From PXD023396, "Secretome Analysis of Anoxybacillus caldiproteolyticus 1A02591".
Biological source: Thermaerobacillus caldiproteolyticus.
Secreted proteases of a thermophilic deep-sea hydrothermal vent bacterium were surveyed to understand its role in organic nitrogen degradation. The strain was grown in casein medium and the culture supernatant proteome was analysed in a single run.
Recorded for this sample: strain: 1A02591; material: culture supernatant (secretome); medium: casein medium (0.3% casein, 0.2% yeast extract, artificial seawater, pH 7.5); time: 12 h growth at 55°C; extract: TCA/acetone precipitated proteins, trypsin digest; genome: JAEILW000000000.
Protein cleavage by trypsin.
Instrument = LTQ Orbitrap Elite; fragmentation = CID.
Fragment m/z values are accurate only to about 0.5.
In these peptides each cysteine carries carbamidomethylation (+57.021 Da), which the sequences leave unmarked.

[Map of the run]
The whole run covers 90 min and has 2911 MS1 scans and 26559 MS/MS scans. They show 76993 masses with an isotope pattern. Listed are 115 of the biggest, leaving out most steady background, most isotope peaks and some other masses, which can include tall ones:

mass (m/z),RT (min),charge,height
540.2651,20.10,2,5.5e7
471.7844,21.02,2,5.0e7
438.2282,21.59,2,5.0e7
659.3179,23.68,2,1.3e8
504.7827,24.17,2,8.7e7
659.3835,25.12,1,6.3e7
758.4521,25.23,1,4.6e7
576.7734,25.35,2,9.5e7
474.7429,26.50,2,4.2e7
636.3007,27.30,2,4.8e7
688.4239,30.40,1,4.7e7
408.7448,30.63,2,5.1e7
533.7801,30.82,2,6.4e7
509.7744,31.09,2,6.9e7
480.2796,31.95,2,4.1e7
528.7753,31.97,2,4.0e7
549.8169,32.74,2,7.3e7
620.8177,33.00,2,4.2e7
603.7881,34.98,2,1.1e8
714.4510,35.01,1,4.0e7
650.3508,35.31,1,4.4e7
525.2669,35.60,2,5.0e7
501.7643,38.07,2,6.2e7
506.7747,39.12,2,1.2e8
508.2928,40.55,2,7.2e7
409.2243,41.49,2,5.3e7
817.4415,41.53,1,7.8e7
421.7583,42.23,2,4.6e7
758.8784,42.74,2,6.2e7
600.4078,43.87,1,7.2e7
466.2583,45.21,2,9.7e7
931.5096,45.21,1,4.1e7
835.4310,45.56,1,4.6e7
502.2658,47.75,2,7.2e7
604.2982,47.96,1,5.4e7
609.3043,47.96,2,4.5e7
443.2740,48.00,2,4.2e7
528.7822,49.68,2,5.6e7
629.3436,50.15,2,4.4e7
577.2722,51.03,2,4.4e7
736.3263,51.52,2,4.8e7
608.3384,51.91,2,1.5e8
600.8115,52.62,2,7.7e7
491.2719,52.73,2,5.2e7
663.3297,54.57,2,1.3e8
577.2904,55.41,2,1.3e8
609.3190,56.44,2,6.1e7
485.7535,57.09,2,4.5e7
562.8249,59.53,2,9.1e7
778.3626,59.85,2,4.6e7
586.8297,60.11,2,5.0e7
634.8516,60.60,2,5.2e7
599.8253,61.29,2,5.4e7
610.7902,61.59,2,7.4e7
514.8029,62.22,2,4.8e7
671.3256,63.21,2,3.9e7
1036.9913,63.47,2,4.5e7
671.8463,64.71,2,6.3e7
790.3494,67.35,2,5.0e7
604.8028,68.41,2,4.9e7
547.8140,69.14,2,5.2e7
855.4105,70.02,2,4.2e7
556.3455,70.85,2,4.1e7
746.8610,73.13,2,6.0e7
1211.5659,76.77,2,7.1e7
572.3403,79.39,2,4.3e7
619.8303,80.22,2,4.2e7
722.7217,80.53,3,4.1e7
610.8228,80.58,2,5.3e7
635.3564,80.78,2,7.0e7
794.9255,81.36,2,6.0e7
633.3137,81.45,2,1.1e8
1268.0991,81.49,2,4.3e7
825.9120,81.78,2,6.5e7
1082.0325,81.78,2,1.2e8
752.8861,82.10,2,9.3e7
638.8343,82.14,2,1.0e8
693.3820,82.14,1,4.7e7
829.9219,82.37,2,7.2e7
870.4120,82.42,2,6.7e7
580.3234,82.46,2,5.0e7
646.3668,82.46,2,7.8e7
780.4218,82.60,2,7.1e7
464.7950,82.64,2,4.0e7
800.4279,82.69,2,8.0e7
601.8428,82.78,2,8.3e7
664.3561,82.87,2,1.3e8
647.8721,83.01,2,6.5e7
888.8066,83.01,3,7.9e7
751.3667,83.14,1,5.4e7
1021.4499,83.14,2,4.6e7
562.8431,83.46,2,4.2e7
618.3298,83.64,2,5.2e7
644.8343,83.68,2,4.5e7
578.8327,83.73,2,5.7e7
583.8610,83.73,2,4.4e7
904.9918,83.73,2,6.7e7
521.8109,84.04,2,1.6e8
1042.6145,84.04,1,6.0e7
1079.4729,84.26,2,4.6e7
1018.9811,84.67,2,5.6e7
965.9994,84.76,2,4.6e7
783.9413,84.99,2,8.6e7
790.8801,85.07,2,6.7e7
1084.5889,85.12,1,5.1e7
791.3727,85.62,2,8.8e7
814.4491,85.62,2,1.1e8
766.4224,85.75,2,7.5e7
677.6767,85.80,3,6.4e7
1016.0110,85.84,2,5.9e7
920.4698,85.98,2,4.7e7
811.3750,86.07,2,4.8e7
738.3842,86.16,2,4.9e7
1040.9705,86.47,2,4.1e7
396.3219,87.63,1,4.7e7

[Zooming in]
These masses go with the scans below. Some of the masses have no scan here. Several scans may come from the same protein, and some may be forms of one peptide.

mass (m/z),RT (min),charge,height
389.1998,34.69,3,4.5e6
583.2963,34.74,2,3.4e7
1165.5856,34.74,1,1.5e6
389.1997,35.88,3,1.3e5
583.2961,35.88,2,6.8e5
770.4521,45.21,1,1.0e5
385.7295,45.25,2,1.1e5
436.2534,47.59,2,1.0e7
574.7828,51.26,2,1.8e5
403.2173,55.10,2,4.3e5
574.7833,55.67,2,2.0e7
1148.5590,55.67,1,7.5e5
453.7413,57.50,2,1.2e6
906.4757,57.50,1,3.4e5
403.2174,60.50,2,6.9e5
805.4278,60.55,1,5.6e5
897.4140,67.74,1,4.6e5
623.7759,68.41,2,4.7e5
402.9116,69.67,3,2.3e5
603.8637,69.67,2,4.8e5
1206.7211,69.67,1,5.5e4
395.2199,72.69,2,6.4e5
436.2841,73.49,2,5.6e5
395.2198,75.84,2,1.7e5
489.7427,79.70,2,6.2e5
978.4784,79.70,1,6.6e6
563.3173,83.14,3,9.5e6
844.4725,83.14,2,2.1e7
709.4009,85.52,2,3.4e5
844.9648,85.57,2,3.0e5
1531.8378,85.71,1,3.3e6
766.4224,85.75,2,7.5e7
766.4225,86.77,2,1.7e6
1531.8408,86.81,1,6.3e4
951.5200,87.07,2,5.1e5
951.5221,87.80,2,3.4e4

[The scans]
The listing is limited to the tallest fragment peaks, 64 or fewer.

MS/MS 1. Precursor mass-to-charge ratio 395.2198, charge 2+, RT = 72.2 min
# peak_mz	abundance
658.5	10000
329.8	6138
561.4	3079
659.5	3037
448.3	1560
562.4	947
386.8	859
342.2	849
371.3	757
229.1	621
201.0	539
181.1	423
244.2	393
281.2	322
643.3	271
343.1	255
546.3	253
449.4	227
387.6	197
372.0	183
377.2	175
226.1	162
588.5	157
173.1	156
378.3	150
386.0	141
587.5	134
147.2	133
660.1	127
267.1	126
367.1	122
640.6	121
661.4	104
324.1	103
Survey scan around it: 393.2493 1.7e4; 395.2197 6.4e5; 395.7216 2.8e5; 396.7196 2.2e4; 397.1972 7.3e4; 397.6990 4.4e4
Leading candidate: MPLGFPK [99%]
Fragment matches: a2 = 201.0, b2 = 229.1, y2 = 244.2, y5(2+) = 281.2, y6(2+) = 329.8, b3 = 342.2, a4 = 371.3, y4 = 448.3, y4 iso1 = 449.4, b5 = 546.3, y5 = 561.4, y5 iso1 = 562.4, b6 = 643.3, y6 = 658.5, y6 iso1 = 659.5

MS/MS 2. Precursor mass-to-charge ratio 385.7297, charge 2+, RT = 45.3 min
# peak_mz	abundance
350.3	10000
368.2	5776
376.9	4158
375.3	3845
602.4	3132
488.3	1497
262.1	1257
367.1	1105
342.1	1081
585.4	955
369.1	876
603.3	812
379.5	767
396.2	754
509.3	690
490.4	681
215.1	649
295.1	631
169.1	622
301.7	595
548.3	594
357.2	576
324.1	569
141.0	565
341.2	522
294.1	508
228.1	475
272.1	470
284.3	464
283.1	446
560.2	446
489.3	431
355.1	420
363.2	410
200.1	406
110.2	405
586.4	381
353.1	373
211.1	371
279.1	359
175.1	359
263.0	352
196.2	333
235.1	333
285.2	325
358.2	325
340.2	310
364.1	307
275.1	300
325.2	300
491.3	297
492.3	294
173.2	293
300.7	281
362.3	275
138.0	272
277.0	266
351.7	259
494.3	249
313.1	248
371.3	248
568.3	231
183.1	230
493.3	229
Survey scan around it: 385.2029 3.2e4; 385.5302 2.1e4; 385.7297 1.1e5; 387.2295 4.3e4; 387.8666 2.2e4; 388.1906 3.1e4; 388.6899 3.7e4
Leading candidate: APNLLSR [99%]
Fragment matches: b2 = 169.1, y1 = 175.1, y2 = 262.1, b3 = 283.1, y6(2+) = 350.3, y3 = 375.3, precursor-H2O(2+) = 376.9, b4 = 396.2, y4 = 488.3, y4 iso1 = 489.3, b5 = 509.3, y5-NH3 = 585.4, y5-NH3 iso1 = 586.4, y5 = 602.4, y5 iso1 = 603.3

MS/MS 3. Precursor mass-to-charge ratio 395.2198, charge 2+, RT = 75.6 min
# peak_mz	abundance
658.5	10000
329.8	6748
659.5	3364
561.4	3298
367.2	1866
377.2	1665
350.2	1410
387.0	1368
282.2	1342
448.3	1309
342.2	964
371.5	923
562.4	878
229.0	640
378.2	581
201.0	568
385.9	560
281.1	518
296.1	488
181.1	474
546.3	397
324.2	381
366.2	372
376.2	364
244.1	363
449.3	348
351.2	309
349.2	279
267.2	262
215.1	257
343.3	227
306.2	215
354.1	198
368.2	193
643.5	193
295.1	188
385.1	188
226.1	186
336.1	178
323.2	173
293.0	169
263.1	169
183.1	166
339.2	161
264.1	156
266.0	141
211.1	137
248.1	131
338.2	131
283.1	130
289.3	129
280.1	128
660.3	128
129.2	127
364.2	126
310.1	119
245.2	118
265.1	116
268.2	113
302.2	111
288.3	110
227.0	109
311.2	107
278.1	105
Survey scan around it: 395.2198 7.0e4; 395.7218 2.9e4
Same precursor as scan 1, but 3 min later. The peaks in common include that scan's b3, b5, y2, y4, y5, y5(2+), y6 and y6(2+).
Leading candidate: MPLGFPK [98%]
Fragment matches: a2 = 201.0, b2 = 229.0, y2 = 244.1, y5(2+) = 281.1, b3-H2O = 324.2, y6(2+) = 329.8, b3 = 342.2, y4 = 448.3, y4 iso1 = 449.3, b5 = 546.3, y5 = 561.4, y5 iso1 = 562.4, y6 = 658.5, y6 iso1 = 659.5

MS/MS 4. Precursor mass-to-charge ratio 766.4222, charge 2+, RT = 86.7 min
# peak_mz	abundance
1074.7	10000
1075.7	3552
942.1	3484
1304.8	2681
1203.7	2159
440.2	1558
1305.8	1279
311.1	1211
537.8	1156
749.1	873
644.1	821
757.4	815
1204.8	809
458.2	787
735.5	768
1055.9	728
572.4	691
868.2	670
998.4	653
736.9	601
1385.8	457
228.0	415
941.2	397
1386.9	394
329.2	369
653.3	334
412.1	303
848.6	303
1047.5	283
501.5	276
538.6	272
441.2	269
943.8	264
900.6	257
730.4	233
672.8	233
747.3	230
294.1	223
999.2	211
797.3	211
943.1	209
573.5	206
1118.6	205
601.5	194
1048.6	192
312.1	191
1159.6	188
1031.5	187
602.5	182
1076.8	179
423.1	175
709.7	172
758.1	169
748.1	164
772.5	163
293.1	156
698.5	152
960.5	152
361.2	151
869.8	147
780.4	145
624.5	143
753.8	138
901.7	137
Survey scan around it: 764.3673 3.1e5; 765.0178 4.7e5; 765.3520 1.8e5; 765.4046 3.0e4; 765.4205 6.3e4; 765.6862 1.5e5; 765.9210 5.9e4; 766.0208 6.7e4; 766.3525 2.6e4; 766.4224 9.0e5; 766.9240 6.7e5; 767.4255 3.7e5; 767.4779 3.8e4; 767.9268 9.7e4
Leading candidate: NLTEPELYAQLIK [99%]
Fragment matches: b2 = 228.0, b3-H2O = 311.1, b3 = 329.2, b4-H2O = 440.2, b4 = 458.2, y4 = 501.5, y9(2+) = 537.8, y5 = 572.4, y5 iso1 = 573.5, y11-H2O(2+) = 644.1, y6 = 735.5, precursor-H2O(2+) = 757.4, b7 = 797.3, y7 = 848.6, b9 = 1031.5, y9 = 1074.7, y9 iso1 = 1075.7, b10 = 1159.6, y10 = 1203.7, y10 iso1 = 1204.8, y11 = 1304.8, y11 iso1 = 1305.8, b12 = 1385.8, b12 iso1 = 1386.9

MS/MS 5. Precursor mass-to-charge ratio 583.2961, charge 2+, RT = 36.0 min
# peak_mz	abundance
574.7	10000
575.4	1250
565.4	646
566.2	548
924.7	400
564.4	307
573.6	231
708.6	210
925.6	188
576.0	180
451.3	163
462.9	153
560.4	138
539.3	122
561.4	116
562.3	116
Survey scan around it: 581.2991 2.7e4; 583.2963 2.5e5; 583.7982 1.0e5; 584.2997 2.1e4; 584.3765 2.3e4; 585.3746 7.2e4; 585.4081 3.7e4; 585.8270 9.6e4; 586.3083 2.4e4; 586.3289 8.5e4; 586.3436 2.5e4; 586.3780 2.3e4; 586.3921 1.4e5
Leading candidate: QLSEKEFER [90%]
Fragment matches: precursor-H2O(2+) = 574.7, y5 = 708.6, y7 = 924.7, y7 iso1 = 925.6

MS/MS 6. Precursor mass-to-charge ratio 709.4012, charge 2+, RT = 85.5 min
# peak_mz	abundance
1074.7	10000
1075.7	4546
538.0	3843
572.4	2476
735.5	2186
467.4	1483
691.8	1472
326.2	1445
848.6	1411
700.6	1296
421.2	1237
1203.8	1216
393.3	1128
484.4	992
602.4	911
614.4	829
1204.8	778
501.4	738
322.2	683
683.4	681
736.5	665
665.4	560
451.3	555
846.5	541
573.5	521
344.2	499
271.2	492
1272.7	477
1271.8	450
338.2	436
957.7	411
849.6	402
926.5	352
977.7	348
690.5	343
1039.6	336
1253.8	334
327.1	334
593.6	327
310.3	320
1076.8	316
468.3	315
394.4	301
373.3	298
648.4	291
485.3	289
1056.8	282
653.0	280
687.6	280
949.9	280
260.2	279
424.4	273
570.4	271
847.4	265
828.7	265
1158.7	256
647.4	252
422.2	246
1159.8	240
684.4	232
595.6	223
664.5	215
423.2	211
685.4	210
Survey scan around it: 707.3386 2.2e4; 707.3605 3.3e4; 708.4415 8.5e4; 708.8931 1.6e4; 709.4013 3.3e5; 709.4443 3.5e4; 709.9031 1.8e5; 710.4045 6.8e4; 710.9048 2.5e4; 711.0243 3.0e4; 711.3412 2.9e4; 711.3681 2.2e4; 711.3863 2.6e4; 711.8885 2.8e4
Relative to scan 4, this peptide measures about 114.04 Da lighter. Recurring here: scan 4's y4, y5, y6, y7, y9, y9(2+) and y10. Shifted by that mass: scan 4's b4 to 344.2 (b3 here), b7 to 683.4 (b6 here), b12 to 1271.8 (b11 here).
Leading candidate: LTEPELYAQLIK [99%]
Fragment matches: y2 = 260.2, b3-H2O = 326.2, b3 = 344.2, y3 = 373.3, y4-NH3 = 484.4, y4-NH3 iso1 = 485.3, y4 = 501.4, y9(2+) = 538.0, b5 = 570.4, y5 = 572.4, y5 iso1 = 573.5, y10(2+) = 602.4, y11(2+) = 653.0, b6-H2O = 665.4, b6 = 683.4, b6 iso1 = 684.4, precursor-H2O(2+) = 700.6, y6 = 735.5, y6 iso1 = 736.5, b7 = 846.5, b7 iso1 = 847.4, y7 = 848.6, y7 iso1 = 849.6, y8 = 977.7, y9 = 1074.7, y9 iso1 = 1075.7, b10 = 1158.7, y10 = 1203.8, y10 iso1 = 1204.8, b11-H2O = 1253.8, b11 = 1271.8

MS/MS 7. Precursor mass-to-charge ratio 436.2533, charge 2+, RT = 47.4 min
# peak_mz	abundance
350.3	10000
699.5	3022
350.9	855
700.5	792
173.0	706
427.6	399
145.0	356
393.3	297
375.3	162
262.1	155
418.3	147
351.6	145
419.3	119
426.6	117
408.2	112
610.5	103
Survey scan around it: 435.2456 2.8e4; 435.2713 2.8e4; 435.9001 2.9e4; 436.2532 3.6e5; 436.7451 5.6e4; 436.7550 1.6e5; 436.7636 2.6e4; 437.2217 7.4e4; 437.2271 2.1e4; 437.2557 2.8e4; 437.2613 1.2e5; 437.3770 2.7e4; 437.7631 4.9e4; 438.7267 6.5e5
Relative to scan 2, the neutral mass is about 101.05 Da heavier. Recurring here: that scan's y3 and y6(2+). Shifted by that mass: that scan's b5 to 610.5 (b6 here).
Leading candidate: TAPNLLSR [75%]; alternatively something else [25%]
Fragment matches: a2 = 145.0, b2 = 173.0, y6(2+) = 350.3, y3 = 375.3, precursor-H2O(2+) = 427.6, b6 = 610.5, y6 = 699.5, y6 iso1 = 700.5

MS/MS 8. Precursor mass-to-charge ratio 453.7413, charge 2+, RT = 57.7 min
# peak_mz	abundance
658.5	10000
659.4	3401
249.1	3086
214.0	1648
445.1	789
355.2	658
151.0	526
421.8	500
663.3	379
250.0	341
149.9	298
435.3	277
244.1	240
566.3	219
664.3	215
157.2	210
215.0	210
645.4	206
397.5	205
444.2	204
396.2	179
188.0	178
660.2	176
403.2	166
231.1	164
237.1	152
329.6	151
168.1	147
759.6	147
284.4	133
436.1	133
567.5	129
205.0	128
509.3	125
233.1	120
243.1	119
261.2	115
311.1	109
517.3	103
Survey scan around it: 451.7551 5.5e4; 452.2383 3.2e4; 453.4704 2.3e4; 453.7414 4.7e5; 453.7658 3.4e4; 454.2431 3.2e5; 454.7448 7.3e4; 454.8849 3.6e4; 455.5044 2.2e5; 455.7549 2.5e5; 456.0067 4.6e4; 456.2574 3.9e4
Against scan 1, the neutral mass is about 117.04 Da heavier. Recurring here: that scan's y2 and y6. Shifted by that mass: that scan's b5 to 663.3 (b6 here).
Leading candidate: TM[+15.9949]PLGFPK [90%]
Fragment matches: y2 = 244.1, b2 = 249.1, b6-H2O = 645.4, y6 = 658.5, y6 iso1 = 659.4, b6 = 663.3, b6 iso1 = 664.3

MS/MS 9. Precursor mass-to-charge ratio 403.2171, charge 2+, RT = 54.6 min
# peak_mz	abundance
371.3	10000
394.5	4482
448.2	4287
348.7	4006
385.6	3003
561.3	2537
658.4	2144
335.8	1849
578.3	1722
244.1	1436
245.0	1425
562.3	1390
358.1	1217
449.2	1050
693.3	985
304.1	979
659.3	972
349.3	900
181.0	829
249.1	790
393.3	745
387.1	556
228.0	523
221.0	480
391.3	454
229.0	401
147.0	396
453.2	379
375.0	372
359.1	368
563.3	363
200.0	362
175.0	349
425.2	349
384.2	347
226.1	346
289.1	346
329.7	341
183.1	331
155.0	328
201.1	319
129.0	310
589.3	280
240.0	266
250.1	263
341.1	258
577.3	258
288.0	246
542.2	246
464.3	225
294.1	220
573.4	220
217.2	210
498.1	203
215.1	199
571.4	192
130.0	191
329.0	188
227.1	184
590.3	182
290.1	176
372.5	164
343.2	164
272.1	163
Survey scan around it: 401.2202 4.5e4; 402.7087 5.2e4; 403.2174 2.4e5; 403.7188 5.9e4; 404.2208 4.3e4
Relative to scan 1, the neutral mass is about 15.99 Da heavier. Recurring here: that scan's y2, y4, y5, y6 and y6(2+). Shifted by that mass: that scan's b2 to 245.0, b3 to 358.1, b5 to 562.3, b6 to 659.3.
Leading candidate: M[+15.9949]PLGFPK [99%]
Fragment matches: y1-H2O = 129.0, y1 = 147.0, a2 = 217.2, y2 = 244.1, b2 = 245.0, y6(2+) = 329.7, b3 = 358.1, b3 iso1 = 359.1, y3 = 391.3, precursor-H2O(2+) = 394.5, y4 = 448.2, y4 iso1 = 449.2, y5 = 561.3, b5 = 562.3, b5 iso1 = 563.3, y6 = 658.4, b6 = 659.3

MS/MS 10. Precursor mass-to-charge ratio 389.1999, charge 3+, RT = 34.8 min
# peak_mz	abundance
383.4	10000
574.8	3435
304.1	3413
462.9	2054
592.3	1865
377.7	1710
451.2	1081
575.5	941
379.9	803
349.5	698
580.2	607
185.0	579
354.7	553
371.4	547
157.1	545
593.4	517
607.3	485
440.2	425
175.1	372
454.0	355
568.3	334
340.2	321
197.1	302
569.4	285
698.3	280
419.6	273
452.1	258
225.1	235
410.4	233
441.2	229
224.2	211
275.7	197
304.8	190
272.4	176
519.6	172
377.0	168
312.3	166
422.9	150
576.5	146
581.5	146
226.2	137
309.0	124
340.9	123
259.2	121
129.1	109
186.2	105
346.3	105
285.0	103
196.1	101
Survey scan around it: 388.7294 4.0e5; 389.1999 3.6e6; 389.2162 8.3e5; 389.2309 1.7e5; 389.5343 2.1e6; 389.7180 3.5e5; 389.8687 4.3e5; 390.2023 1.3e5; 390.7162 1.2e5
Leading candidate: QLSEKEFER [99%]
Fragment matches: y1-H2O = 157.1, y1 = 175.1, b2-H2O = 224.2, b2-NH3 = 225.1, y2 = 304.1, y5(2+) = 354.7, precursor-H2O(3+) = 383.4, b4-H2O = 440.2, y3 = 451.2, y3 iso1 = 452.1, y7(2+) = 462.9, b5-H2O = 568.3, y4 = 580.2, b6-NH3 = 698.3

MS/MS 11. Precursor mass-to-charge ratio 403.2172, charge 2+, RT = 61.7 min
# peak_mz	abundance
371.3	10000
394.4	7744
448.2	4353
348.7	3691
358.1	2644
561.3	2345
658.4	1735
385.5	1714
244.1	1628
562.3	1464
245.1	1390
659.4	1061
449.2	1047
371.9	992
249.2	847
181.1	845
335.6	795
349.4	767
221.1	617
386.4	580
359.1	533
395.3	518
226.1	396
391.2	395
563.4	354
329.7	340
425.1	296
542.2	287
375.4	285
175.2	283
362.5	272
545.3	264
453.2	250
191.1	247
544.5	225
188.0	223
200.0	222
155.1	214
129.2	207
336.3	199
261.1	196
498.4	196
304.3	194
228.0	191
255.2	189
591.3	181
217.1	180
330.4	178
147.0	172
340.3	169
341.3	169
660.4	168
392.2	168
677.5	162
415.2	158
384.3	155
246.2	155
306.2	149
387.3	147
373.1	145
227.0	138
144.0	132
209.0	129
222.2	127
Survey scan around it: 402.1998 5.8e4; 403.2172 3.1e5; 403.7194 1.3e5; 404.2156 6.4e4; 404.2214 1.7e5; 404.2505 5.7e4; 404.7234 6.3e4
Same precursor as scan 9, but 7 min later. Shared peaks include that scan's b3, b5, y2, y3, y4, y5, y6 and y6(2+).
Leading candidate: M[+15.9949]PLGFPK [99%]
Fragment matches: y1-H2O = 129.2, y2-H2O = 226.1, y2 = 244.1, b2 = 245.1, y6(2+) = 329.7, b3 = 358.1, b3 iso1 = 359.1, y3 = 391.2, precursor-H2O(2+) = 394.4, y4 = 448.2, y4 iso1 = 449.2, y5 = 561.3, b5 = 562.3, b5 iso1 = 563.4, y6 = 658.4

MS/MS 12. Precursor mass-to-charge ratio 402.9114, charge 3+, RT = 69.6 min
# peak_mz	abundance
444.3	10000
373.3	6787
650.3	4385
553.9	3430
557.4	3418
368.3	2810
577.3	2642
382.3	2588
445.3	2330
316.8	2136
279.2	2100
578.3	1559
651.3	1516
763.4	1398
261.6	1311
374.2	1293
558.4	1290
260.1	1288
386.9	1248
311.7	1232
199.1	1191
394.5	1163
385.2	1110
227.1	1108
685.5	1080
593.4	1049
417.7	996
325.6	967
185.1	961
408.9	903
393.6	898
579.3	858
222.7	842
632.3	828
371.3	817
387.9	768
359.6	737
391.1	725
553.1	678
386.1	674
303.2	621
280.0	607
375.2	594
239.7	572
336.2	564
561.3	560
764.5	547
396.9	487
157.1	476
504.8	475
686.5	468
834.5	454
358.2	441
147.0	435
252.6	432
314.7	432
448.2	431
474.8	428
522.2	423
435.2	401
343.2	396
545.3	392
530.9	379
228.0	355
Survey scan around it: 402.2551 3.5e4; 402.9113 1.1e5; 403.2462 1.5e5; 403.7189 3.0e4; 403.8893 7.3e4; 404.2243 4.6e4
Leading candidate: TPHVSGALALIK [99%]
Fragment matches: y1 = 147.0, b2 = 199.1, y4(2+) = 222.7, y2 = 260.1, b5(2+) = 261.6, y5(2+) = 279.2, y6(2+) = 314.7, b7-H2O(2+) = 316.8, b7(2+) = 325.6, b3 = 336.2, y7(2+) = 343.2, y3 = 373.3, y3 iso1 = 374.2, b8(2+) = 382.3, y8(2+) = 386.9, b9-H2O(2+) = 408.9, b9(2+) = 417.7, b4 = 435.2, y4 = 444.3, y4 iso1 = 445.3, y10(2+) = 504.8, b5 = 522.2, b11(2+) = 530.9, y5 = 557.4, y5 iso1 = 558.4, b6-H2O = 561.3, b7-H2O = 632.3, b7 = 650.3, b7 iso1 = 651.3, y7 = 685.5, y7 iso1 = 686.5, b8 = 763.4, b8 iso1 = 764.5, b9 = 834.5

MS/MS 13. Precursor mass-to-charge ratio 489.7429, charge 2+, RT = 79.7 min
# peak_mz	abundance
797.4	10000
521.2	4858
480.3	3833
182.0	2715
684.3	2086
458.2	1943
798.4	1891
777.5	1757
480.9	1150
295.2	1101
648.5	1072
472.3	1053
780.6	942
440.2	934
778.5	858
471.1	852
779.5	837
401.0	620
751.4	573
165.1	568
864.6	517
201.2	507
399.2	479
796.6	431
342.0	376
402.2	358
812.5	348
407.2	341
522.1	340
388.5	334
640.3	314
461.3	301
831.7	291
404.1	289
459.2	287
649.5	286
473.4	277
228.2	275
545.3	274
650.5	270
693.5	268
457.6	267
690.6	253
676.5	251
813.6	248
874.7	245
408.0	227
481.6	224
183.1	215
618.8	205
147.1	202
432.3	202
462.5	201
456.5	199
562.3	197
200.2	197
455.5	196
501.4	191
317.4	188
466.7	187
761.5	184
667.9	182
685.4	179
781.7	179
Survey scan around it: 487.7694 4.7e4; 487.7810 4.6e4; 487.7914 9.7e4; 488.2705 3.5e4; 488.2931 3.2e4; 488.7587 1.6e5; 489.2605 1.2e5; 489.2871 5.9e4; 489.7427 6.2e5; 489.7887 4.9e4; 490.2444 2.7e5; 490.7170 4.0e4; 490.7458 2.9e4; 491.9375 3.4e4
Relative to scan 4, the neutral mass is about 553.36 Da lighter. Shared peaks include scan 4's b2, b4 and b7. Shifted by that mass: that scan's y6 to 182.0 (y1 here), y7 to 295.2 (y2 here), y9 to 521.2 (y4 here), y11 to 751.4 (y6 here).
Leading candidate: NLTEPELY [99%]
Fragment matches: y1 = 182.0, a2 = 200.2, b2 = 228.2, y2 = 295.2, b4-H2O = 440.2, b4 = 458.2, b4 iso1 = 459.2, precursor-H2O(2+) = 480.3, y4 = 521.2, y4 iso1 = 522.1, b6 = 684.3, b6 iso1 = 685.4, y6 = 751.4, b7 = 797.4, b7 iso1 = 798.4, y7 = 864.6

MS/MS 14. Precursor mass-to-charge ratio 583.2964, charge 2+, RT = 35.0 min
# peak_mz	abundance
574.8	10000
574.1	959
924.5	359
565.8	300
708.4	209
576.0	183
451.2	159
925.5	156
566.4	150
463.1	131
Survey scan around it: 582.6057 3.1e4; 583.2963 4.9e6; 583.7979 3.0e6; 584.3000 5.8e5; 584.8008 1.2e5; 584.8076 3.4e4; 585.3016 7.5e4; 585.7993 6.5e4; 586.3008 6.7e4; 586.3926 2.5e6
Leading candidate: QLSEKEFER [90%]
Fragment matches: y3 = 451.2, precursor-H2O(2+) = 574.1, y5 = 708.4, y7 = 924.5, y7 iso1 = 925.5

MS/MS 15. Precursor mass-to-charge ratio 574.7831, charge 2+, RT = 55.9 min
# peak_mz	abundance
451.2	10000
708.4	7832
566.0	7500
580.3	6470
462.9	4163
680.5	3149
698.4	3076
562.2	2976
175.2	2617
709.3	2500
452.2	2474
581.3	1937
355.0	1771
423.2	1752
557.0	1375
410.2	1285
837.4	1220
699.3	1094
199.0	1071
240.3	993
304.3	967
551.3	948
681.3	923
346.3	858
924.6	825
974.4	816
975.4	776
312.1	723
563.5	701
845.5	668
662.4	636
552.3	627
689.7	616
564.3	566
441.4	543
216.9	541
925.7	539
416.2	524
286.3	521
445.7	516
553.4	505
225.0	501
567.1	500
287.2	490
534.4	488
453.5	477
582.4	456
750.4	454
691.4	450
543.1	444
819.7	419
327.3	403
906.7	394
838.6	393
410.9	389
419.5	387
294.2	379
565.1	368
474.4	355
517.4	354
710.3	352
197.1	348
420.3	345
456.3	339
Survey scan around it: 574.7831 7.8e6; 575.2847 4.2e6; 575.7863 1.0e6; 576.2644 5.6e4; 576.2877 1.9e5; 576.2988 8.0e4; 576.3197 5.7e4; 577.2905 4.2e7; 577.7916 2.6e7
Compared with scan 10, this peptide measures about 17.03 Da lighter. The peaks in common include scan 10's y1, y2, y3, y4, y5(2+) and y7(2+).
Leading candidate: [-17.0265]-QLSEKEFER [99%]
Fragment matches: y1 = 175.2, a2 = 197.1, b2 = 225.0, y2-H2O = 286.3, b3-H2O = 294.2, y2 = 304.3, b3 = 312.1, y5(2+) = 355.0, b4-H2O = 423.2, y3 = 451.2, y3 iso1 = 452.2, y7(2+) = 462.9, b5-H2O = 551.3, y4-H2O = 562.2, precursor-H2O(2+) = 566.0, y4 = 580.3, y4 iso1 = 581.3, y5-NH3 = 691.4, b6 = 698.4, b6 iso1 = 699.3, y5 = 708.4, y5 iso1 = 709.3, y6 = 837.4, y6 iso1 = 838.6, b7 = 845.5, y7 = 924.6, y7 iso1 = 925.7, b8 = 974.4

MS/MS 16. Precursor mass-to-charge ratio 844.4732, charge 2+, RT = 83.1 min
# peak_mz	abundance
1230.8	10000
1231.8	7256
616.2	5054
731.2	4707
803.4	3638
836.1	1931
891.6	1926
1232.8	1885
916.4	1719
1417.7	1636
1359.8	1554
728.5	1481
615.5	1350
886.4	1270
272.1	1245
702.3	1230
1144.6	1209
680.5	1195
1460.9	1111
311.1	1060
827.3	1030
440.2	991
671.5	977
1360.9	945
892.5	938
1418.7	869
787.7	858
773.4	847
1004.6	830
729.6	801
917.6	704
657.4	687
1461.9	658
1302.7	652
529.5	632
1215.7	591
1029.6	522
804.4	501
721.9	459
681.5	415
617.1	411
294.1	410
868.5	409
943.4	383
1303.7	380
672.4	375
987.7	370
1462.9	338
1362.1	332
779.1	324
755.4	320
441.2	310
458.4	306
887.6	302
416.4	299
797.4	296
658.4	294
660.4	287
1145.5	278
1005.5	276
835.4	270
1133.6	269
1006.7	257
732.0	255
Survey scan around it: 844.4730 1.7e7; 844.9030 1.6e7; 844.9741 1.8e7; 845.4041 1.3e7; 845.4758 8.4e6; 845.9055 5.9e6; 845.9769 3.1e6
Relative to scan 4, the neutral mass is about 156.10 Da heavier. Shared peaks include that scan's b7. Moved by the same mass: that scan's y4 to 657.4 (y5 here), y5 to 728.5 (y6 here), y6 to 891.6 (y7 here), y7 to 1004.6 (y8 here), y9 to 1230.8 (y10 here).
Leading candidate: NLTEPELYAQLIKR [99%]
Fragment matches: b3-H2O = 311.1, y3 = 416.4, b4-H2O = 440.2, y4 = 529.5, y10(2+) = 616.2, y5 = 657.4, y5 iso1 = 658.4, y11-H2O(2+) = 671.5, y11(2+) = 680.5, y6 = 728.5, y6 iso1 = 729.6, y12(2+) = 731.2, y13(2+) = 787.7, b7 = 797.4, precursor-H2O(2+) = 835.4, y7 = 891.6, y7 iso1 = 892.5, b8-NH3 = 943.4, y8-NH3 = 987.7, y8 = 1004.6, y8 iso1 = 1005.5, y9 = 1133.6, y10 = 1230.8, y10 iso1 = 1231.8, y11 = 1359.8, y11 iso1 = 1360.9, y12 = 1460.9, y12 iso1 = 1461.9

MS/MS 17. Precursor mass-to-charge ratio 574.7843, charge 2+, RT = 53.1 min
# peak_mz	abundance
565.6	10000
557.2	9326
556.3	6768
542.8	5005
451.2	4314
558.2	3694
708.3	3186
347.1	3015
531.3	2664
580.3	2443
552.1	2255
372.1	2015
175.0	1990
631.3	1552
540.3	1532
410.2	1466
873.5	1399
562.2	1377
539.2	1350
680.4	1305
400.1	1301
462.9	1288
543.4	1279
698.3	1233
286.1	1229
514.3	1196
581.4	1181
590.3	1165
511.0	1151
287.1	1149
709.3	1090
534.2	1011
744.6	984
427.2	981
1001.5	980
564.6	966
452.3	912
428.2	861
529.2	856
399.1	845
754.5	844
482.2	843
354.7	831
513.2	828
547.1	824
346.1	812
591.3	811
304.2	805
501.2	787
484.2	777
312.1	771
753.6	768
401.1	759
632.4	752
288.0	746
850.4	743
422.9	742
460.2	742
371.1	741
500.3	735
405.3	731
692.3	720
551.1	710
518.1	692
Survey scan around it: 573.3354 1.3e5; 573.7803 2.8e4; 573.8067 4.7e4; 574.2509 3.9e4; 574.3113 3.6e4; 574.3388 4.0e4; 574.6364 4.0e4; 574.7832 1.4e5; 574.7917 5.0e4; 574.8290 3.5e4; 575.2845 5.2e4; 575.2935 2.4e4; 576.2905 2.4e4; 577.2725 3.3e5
The same precursor as scan 15, but 3 min earlier. Recurring here: scan 15's b6, y1, y2, y3, y4, y5, y5(2+) and y7(2+).
Leading candidate: [-17.0265]-QLSEKEFER [99%]
Fragment matches: y1 = 175.0, y2-H2O = 286.1, y2 = 304.2, b3 = 312.1, y5(2+) = 354.7, y3 = 451.2, y3 iso1 = 452.3, y7(2+) = 462.9, b5-H2O = 551.1, y4-H2O = 562.2, precursor-H2O(2+) = 565.6, y4 = 580.3, y4 iso1 = 581.4, b6 = 698.3, y5 = 708.3, y5 iso1 = 709.3

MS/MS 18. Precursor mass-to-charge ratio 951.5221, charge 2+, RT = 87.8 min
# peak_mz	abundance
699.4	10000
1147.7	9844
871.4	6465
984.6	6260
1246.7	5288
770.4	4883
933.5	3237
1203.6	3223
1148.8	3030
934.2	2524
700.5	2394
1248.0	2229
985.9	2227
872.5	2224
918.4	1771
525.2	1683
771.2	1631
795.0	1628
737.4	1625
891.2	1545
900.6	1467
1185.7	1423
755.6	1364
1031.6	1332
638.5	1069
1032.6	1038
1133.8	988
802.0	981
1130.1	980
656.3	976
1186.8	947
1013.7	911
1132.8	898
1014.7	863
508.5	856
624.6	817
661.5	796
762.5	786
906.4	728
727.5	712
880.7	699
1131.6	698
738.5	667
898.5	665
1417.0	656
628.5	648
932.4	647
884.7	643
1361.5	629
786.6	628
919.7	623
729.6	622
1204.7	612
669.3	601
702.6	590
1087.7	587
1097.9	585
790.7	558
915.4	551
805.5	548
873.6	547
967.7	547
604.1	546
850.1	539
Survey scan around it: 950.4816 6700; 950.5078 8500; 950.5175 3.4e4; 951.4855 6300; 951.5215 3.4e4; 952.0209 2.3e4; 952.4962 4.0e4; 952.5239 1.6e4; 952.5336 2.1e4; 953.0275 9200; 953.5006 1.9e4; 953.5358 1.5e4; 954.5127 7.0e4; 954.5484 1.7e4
Leading candidate: ALEGN[+0.9840]GLVYLTAPNLLSR [85%]; alternatively something else [15%]
Fragment matches: b6-H2O = 525.2, b7 = 656.3, y6 = 699.4, y6 iso1 = 700.5, a8 = 727.5, b8-H2O = 737.4, b8-H2O iso1 = 738.5, y7 = 770.4, y7 iso1 = 771.2, y15(2+) = 795.0, y8 = 871.4, y8 iso1 = 872.5, b9 = 918.4, y9 = 984.6, b10 = 1031.6, b10 iso1 = 1032.6, y10 = 1147.7, y10 iso1 = 1148.8, b12-H2O = 1185.7, b12-H2O iso1 = 1186.8, b12 = 1203.6, b12 iso1 = 1204.7, y11 = 1246.7

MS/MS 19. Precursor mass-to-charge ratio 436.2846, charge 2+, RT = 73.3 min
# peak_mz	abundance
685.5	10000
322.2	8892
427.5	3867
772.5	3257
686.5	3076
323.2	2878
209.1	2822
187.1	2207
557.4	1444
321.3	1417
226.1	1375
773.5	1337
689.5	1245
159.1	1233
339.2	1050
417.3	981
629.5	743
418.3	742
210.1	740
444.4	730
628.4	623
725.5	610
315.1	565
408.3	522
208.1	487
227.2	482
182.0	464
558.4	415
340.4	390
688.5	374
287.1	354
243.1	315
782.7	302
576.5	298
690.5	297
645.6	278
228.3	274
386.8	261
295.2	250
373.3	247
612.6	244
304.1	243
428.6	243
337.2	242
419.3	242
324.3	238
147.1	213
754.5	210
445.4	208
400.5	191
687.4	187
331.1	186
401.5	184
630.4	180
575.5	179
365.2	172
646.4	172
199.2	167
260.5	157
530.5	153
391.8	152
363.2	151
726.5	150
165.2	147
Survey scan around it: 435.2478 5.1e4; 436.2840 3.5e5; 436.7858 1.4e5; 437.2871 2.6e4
Compared with scan 12, this peptide measures about 335.16 Da lighter. The peaks in common include scan 12's y1, y3, y4, y5, y7 and y8(2+). Shifted by that mass: scan 12's b5 to 187.1 (b2 here), b7 to 315.1 (b4 here).
Leading candidate: VSGALALIK [99%]
Fragment matches: y1 = 147.1, a2 = 159.1, b2 = 187.1, b3-H2O = 226.1, b4 = 315.1, y3 = 373.3, y8(2+) = 386.8, precursor-H2O(2+) = 427.5, y4 = 444.4, y4 iso1 = 445.4, y5 = 557.4, y5 iso1 = 558.4, y6 = 628.4, y7 = 685.5, y7 iso1 = 686.5, b8 = 725.5, b8 iso1 = 726.5, y8-H2O = 754.5, y8 = 772.5, y8 iso1 = 773.5

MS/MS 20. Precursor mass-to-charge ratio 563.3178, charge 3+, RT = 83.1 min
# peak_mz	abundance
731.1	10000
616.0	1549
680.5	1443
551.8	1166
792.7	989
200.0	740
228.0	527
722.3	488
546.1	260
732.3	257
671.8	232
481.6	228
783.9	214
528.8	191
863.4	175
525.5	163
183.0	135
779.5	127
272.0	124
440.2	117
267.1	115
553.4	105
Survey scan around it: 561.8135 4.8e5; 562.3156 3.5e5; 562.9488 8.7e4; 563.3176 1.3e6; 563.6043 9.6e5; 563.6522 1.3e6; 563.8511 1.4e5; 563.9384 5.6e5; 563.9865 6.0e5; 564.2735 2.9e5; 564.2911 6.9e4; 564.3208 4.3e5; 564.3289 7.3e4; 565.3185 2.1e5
Same neutral mass as scan 16, in a different charge state and at about the same time. Shared peaks include that scan's y10(2+), y11(2+) and y12(2+).
Leading candidate: NLTEPELYAQLIKR [60%]; alternatively something else [40%]
Fragment matches: a2 = 200.0, b2 = 228.0, y10(2+) = 616.0, y11(2+) = 680.5, y12(2+) = 731.1

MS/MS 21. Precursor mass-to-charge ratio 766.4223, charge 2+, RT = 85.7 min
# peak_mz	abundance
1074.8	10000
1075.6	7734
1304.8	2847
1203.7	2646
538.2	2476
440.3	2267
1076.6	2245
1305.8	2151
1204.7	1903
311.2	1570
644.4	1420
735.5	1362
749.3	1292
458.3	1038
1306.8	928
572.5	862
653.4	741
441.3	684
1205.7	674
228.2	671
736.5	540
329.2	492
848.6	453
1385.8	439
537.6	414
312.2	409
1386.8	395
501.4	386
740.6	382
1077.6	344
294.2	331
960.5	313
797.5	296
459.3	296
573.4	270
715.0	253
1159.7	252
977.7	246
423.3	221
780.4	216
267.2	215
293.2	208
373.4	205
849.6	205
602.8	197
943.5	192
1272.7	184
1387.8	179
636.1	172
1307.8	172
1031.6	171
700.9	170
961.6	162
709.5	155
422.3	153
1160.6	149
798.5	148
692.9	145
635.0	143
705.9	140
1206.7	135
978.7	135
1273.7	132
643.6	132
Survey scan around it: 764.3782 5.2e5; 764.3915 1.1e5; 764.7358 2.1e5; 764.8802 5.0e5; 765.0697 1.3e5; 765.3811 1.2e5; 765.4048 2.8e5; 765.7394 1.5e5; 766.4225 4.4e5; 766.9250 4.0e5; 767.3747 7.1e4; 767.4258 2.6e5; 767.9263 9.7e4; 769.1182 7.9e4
The same precursor as scan 4. Shared peaks include that scan's b12, y4, y5, y6, y7, y9, y10 and y11.
Leading candidate: NLTEPELYAQLIK [99%]
Fragment matches: b2 = 228.2, b3-H2O = 311.2, b3 = 329.2, y3 = 373.4, b4-H2O = 440.3, b4 = 458.3, b4 iso1 = 459.3, y4 = 501.4, b5-NH3 or y9(2+) = 538.2, y5 = 572.5, y5 iso1 = 573.4, y6 = 735.5, y6 iso1 = 736.5, b7-NH3 = 780.4, b7 = 797.5, b7 iso1 = 798.5, y7 = 848.6, y7 iso1 = 849.6, b8-NH3 = 943.5, b8 = 960.5, b8 iso1 = 961.6, y8 = 977.7, y8 iso1 = 978.7, b9 = 1031.6, y9 = 1074.8, y9 iso1 = 1075.6, b10 = 1159.7, b10 iso1 = 1160.6, y10 = 1203.7, y10 iso1 = 1204.7, b11 = 1272.7, b11 iso1 = 1273.7, y11 = 1304.8, y11 iso1 = 1305.8, b12 = 1385.8, b12 iso1 = 1386.8

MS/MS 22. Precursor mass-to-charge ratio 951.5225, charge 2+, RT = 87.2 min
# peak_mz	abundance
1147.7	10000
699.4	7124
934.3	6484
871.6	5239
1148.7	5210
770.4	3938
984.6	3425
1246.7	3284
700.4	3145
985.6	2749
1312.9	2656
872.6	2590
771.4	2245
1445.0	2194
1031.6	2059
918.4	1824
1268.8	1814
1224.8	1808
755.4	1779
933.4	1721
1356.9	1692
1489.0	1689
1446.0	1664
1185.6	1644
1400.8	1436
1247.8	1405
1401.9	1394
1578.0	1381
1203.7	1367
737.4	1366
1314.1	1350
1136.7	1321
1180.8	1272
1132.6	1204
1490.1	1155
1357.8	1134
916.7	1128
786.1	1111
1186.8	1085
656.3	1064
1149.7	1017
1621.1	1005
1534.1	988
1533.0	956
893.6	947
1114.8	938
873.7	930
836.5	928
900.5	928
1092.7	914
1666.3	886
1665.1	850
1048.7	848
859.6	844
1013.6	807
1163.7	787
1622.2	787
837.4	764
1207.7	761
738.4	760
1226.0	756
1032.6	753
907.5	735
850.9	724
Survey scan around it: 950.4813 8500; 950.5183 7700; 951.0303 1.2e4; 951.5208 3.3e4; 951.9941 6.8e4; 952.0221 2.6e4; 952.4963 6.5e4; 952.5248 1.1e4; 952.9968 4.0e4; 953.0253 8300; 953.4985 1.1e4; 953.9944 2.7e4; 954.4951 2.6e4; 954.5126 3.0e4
Same precursor as scan 18. The peaks in common include that scan's b10, b12, y6, y7, y8, y9, y10 and y11.
Leading candidate: ALEGN[+0.9840]GLVYLTAPNLLSR [85%]; alternatively something else [15%]
Fragment matches: b7 = 656.3, y6 = 699.4, y6 iso1 = 700.4, b8-H2O = 737.4, b8 = 755.4, y7 = 770.4, y7 iso1 = 771.4, y16(2+) = 859.6, y8 = 871.6, y8 iso1 = 872.6, b9-H2O = 900.5, b9 = 918.4, y9 = 984.6, y9 iso1 = 985.6, b10-H2O = 1013.6, b10 = 1031.6, b10 iso1 = 1032.6, b11 = 1132.6, y10 = 1147.7, y10 iso1 = 1148.7, b12-H2O = 1185.6, b12 = 1203.7, y11 = 1246.7, y11 iso1 = 1247.8

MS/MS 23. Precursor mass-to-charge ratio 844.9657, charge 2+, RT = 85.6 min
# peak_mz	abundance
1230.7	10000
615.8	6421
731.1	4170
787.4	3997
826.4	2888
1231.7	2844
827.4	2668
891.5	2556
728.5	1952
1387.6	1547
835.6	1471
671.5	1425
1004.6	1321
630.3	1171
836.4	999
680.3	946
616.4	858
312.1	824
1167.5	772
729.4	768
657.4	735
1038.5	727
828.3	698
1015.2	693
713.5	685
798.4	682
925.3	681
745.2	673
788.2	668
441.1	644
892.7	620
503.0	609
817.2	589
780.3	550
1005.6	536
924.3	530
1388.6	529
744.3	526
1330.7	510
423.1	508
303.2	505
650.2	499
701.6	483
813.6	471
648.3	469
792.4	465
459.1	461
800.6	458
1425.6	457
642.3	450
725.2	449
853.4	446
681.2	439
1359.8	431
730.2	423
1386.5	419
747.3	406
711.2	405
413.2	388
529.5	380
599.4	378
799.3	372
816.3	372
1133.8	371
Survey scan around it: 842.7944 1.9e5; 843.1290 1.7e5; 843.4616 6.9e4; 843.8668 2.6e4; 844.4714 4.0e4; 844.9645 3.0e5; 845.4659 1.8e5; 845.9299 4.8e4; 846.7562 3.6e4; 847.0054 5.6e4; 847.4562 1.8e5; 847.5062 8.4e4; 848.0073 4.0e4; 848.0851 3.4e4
Relative to scan 16, the neutral mass is about 0.98 Da heavier. The peaks in common include that scan's y8, y9, y10, y10(2+), y11, y11(2+), y12(2+) and y13(2+).
Leading candidate: N[+0.9840]LTEPELYAQLIKR [98%]
Fragment matches: y2 = 303.2, b3-H2O = 312.1, b4-H2O = 441.1, b4 = 459.1, y8(2+) = 503.0, y10(2+) = 615.8, y5 = 657.4, y11-H2O(2+) = 671.5, y11(2+) = 680.3, y6 = 728.5, y6 iso1 = 729.4, y12(2+) = 731.1, b7-H2O = 780.3, y13(2+) = 787.4, b7 = 798.4, b7 iso1 = 799.3, y7 = 891.5, y7 iso1 = 892.7, y8 = 1004.6, y8 iso1 = 1005.6, y9 = 1133.8, y10 = 1230.7, y10 iso1 = 1231.7, y11 = 1359.8

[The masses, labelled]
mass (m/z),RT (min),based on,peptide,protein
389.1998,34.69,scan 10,QLSEKEFER,Major intracellular serine protease (A0A7V9Z9R1)
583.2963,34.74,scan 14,QLSEKEFER,Major intracellular serine protease (A0A7V9Z9R1)
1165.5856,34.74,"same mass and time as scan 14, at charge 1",QLSEKEFER,Major intracellular serine protease (A0A7V9Z9R1)
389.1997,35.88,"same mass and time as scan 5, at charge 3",QLSEKEFER,Major intracellular serine protease (A0A7V9Z9R1)
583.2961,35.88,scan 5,QLSEKEFER,Major intracellular serine protease (A0A7V9Z9R1)
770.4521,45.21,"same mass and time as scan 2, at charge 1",APNLLSR,Major intracellular serine protease (A0A7V9Z9R1)
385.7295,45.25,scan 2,APNLLSR,Major intracellular serine protease (A0A7V9Z9R1)
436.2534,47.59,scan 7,TAPNLLSR (uncertain),"Major intracellular serine protease (A0A7V9Z9R1), if the peptide is right"
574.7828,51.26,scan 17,[-17.0265]-QLSEKEFER,Major intracellular serine protease (A0A7V9Z9R1)
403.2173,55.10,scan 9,M[+15.9949]PLGFPK,Major intracellular serine protease (A0A7V9Z9R1)
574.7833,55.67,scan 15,[-17.0265]-QLSEKEFER,Major intracellular serine protease (A0A7V9Z9R1)
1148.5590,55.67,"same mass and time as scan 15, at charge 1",[-17.0265]-QLSEKEFER,Major intracellular serine protease (A0A7V9Z9R1)
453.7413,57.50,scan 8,TM[+15.9949]PLGFPK,Major intracellular serine protease (A0A7V9Z9R1)
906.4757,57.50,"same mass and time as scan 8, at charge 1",TM[+15.9949]PLGFPK,Major intracellular serine protease (A0A7V9Z9R1)
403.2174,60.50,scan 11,M[+15.9949]PLGFPK,Major intracellular serine protease (A0A7V9Z9R1)
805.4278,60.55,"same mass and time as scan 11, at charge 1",M[+15.9949]PLGFPK,Major intracellular serine protease (A0A7V9Z9R1)
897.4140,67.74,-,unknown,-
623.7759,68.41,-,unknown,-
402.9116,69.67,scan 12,TPHVSGALALIK,Major intracellular serine protease (A0A7V9Z9R1)
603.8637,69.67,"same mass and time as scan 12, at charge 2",TPHVSGALALIK,Major intracellular serine protease (A0A7V9Z9R1)
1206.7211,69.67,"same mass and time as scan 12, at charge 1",TPHVSGALALIK,Major intracellular serine protease (A0A7V9Z9R1)
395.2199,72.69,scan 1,MPLGFPK,Major intracellular serine protease (A0A7V9Z9R1)
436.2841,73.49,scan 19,VSGALALIK,Major intracellular serine protease (A0A7V9Z9R1)
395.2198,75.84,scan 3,MPLGFPK,Major intracellular serine protease (A0A7V9Z9R1)
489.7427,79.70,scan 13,NLTEPELY,Major intracellular serine protease (A0A7V9Z9R1)
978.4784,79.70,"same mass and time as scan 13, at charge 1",NLTEPELY,Major intracellular serine protease (A0A7V9Z9R1)
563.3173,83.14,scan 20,NLTEPELYAQLIKR (uncertain),"Major intracellular serine protease (A0A7V9Z9R1), if the peptide is right"
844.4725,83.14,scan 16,NLTEPELYAQLIKR,Major intracellular serine protease (A0A7V9Z9R1)
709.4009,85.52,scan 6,LTEPELYAQLIK,Major intracellular serine protease (A0A7V9Z9R1)
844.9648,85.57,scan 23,N[+0.9840]LTEPELYAQLIKR,Major intracellular serine protease (A0A7V9Z9R1)
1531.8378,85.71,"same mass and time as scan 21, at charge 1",NLTEPELYAQLIK,Major intracellular serine protease (A0A7V9Z9R1)
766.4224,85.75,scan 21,NLTEPELYAQLIK,Major intracellular serine protease (A0A7V9Z9R1)
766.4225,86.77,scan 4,NLTEPELYAQLIK,Major intracellular serine protease (A0A7V9Z9R1)
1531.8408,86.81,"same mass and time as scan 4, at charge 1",NLTEPELYAQLIK,Major intracellular serine protease (A0A7V9Z9R1)
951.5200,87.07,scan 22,ALEGN[+0.9840]GLVYLTAPNLLSR,Major intracellular serine protease (A0A7V9Z9R1)
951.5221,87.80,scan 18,ALEGN[+0.9840]GLVYLTAPNLLSR,Major intracellular serine protease (A0A7V9Z9R1)

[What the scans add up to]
- Scans 1, 2, 3, 4, 5, 6, 8, 9, 10, 11, 12, 13, 14, 15, 16, 17, 18, 19, 21, 22 and 23: 11 peptides of Major intracellular serine protease (HNR31_003402, A0A7V9Z9R1, Thermaerobacillus caldiproteolyticus). These scans cover residues 254-314 of its 324 residues. Scans 7 and 20 may belong here too.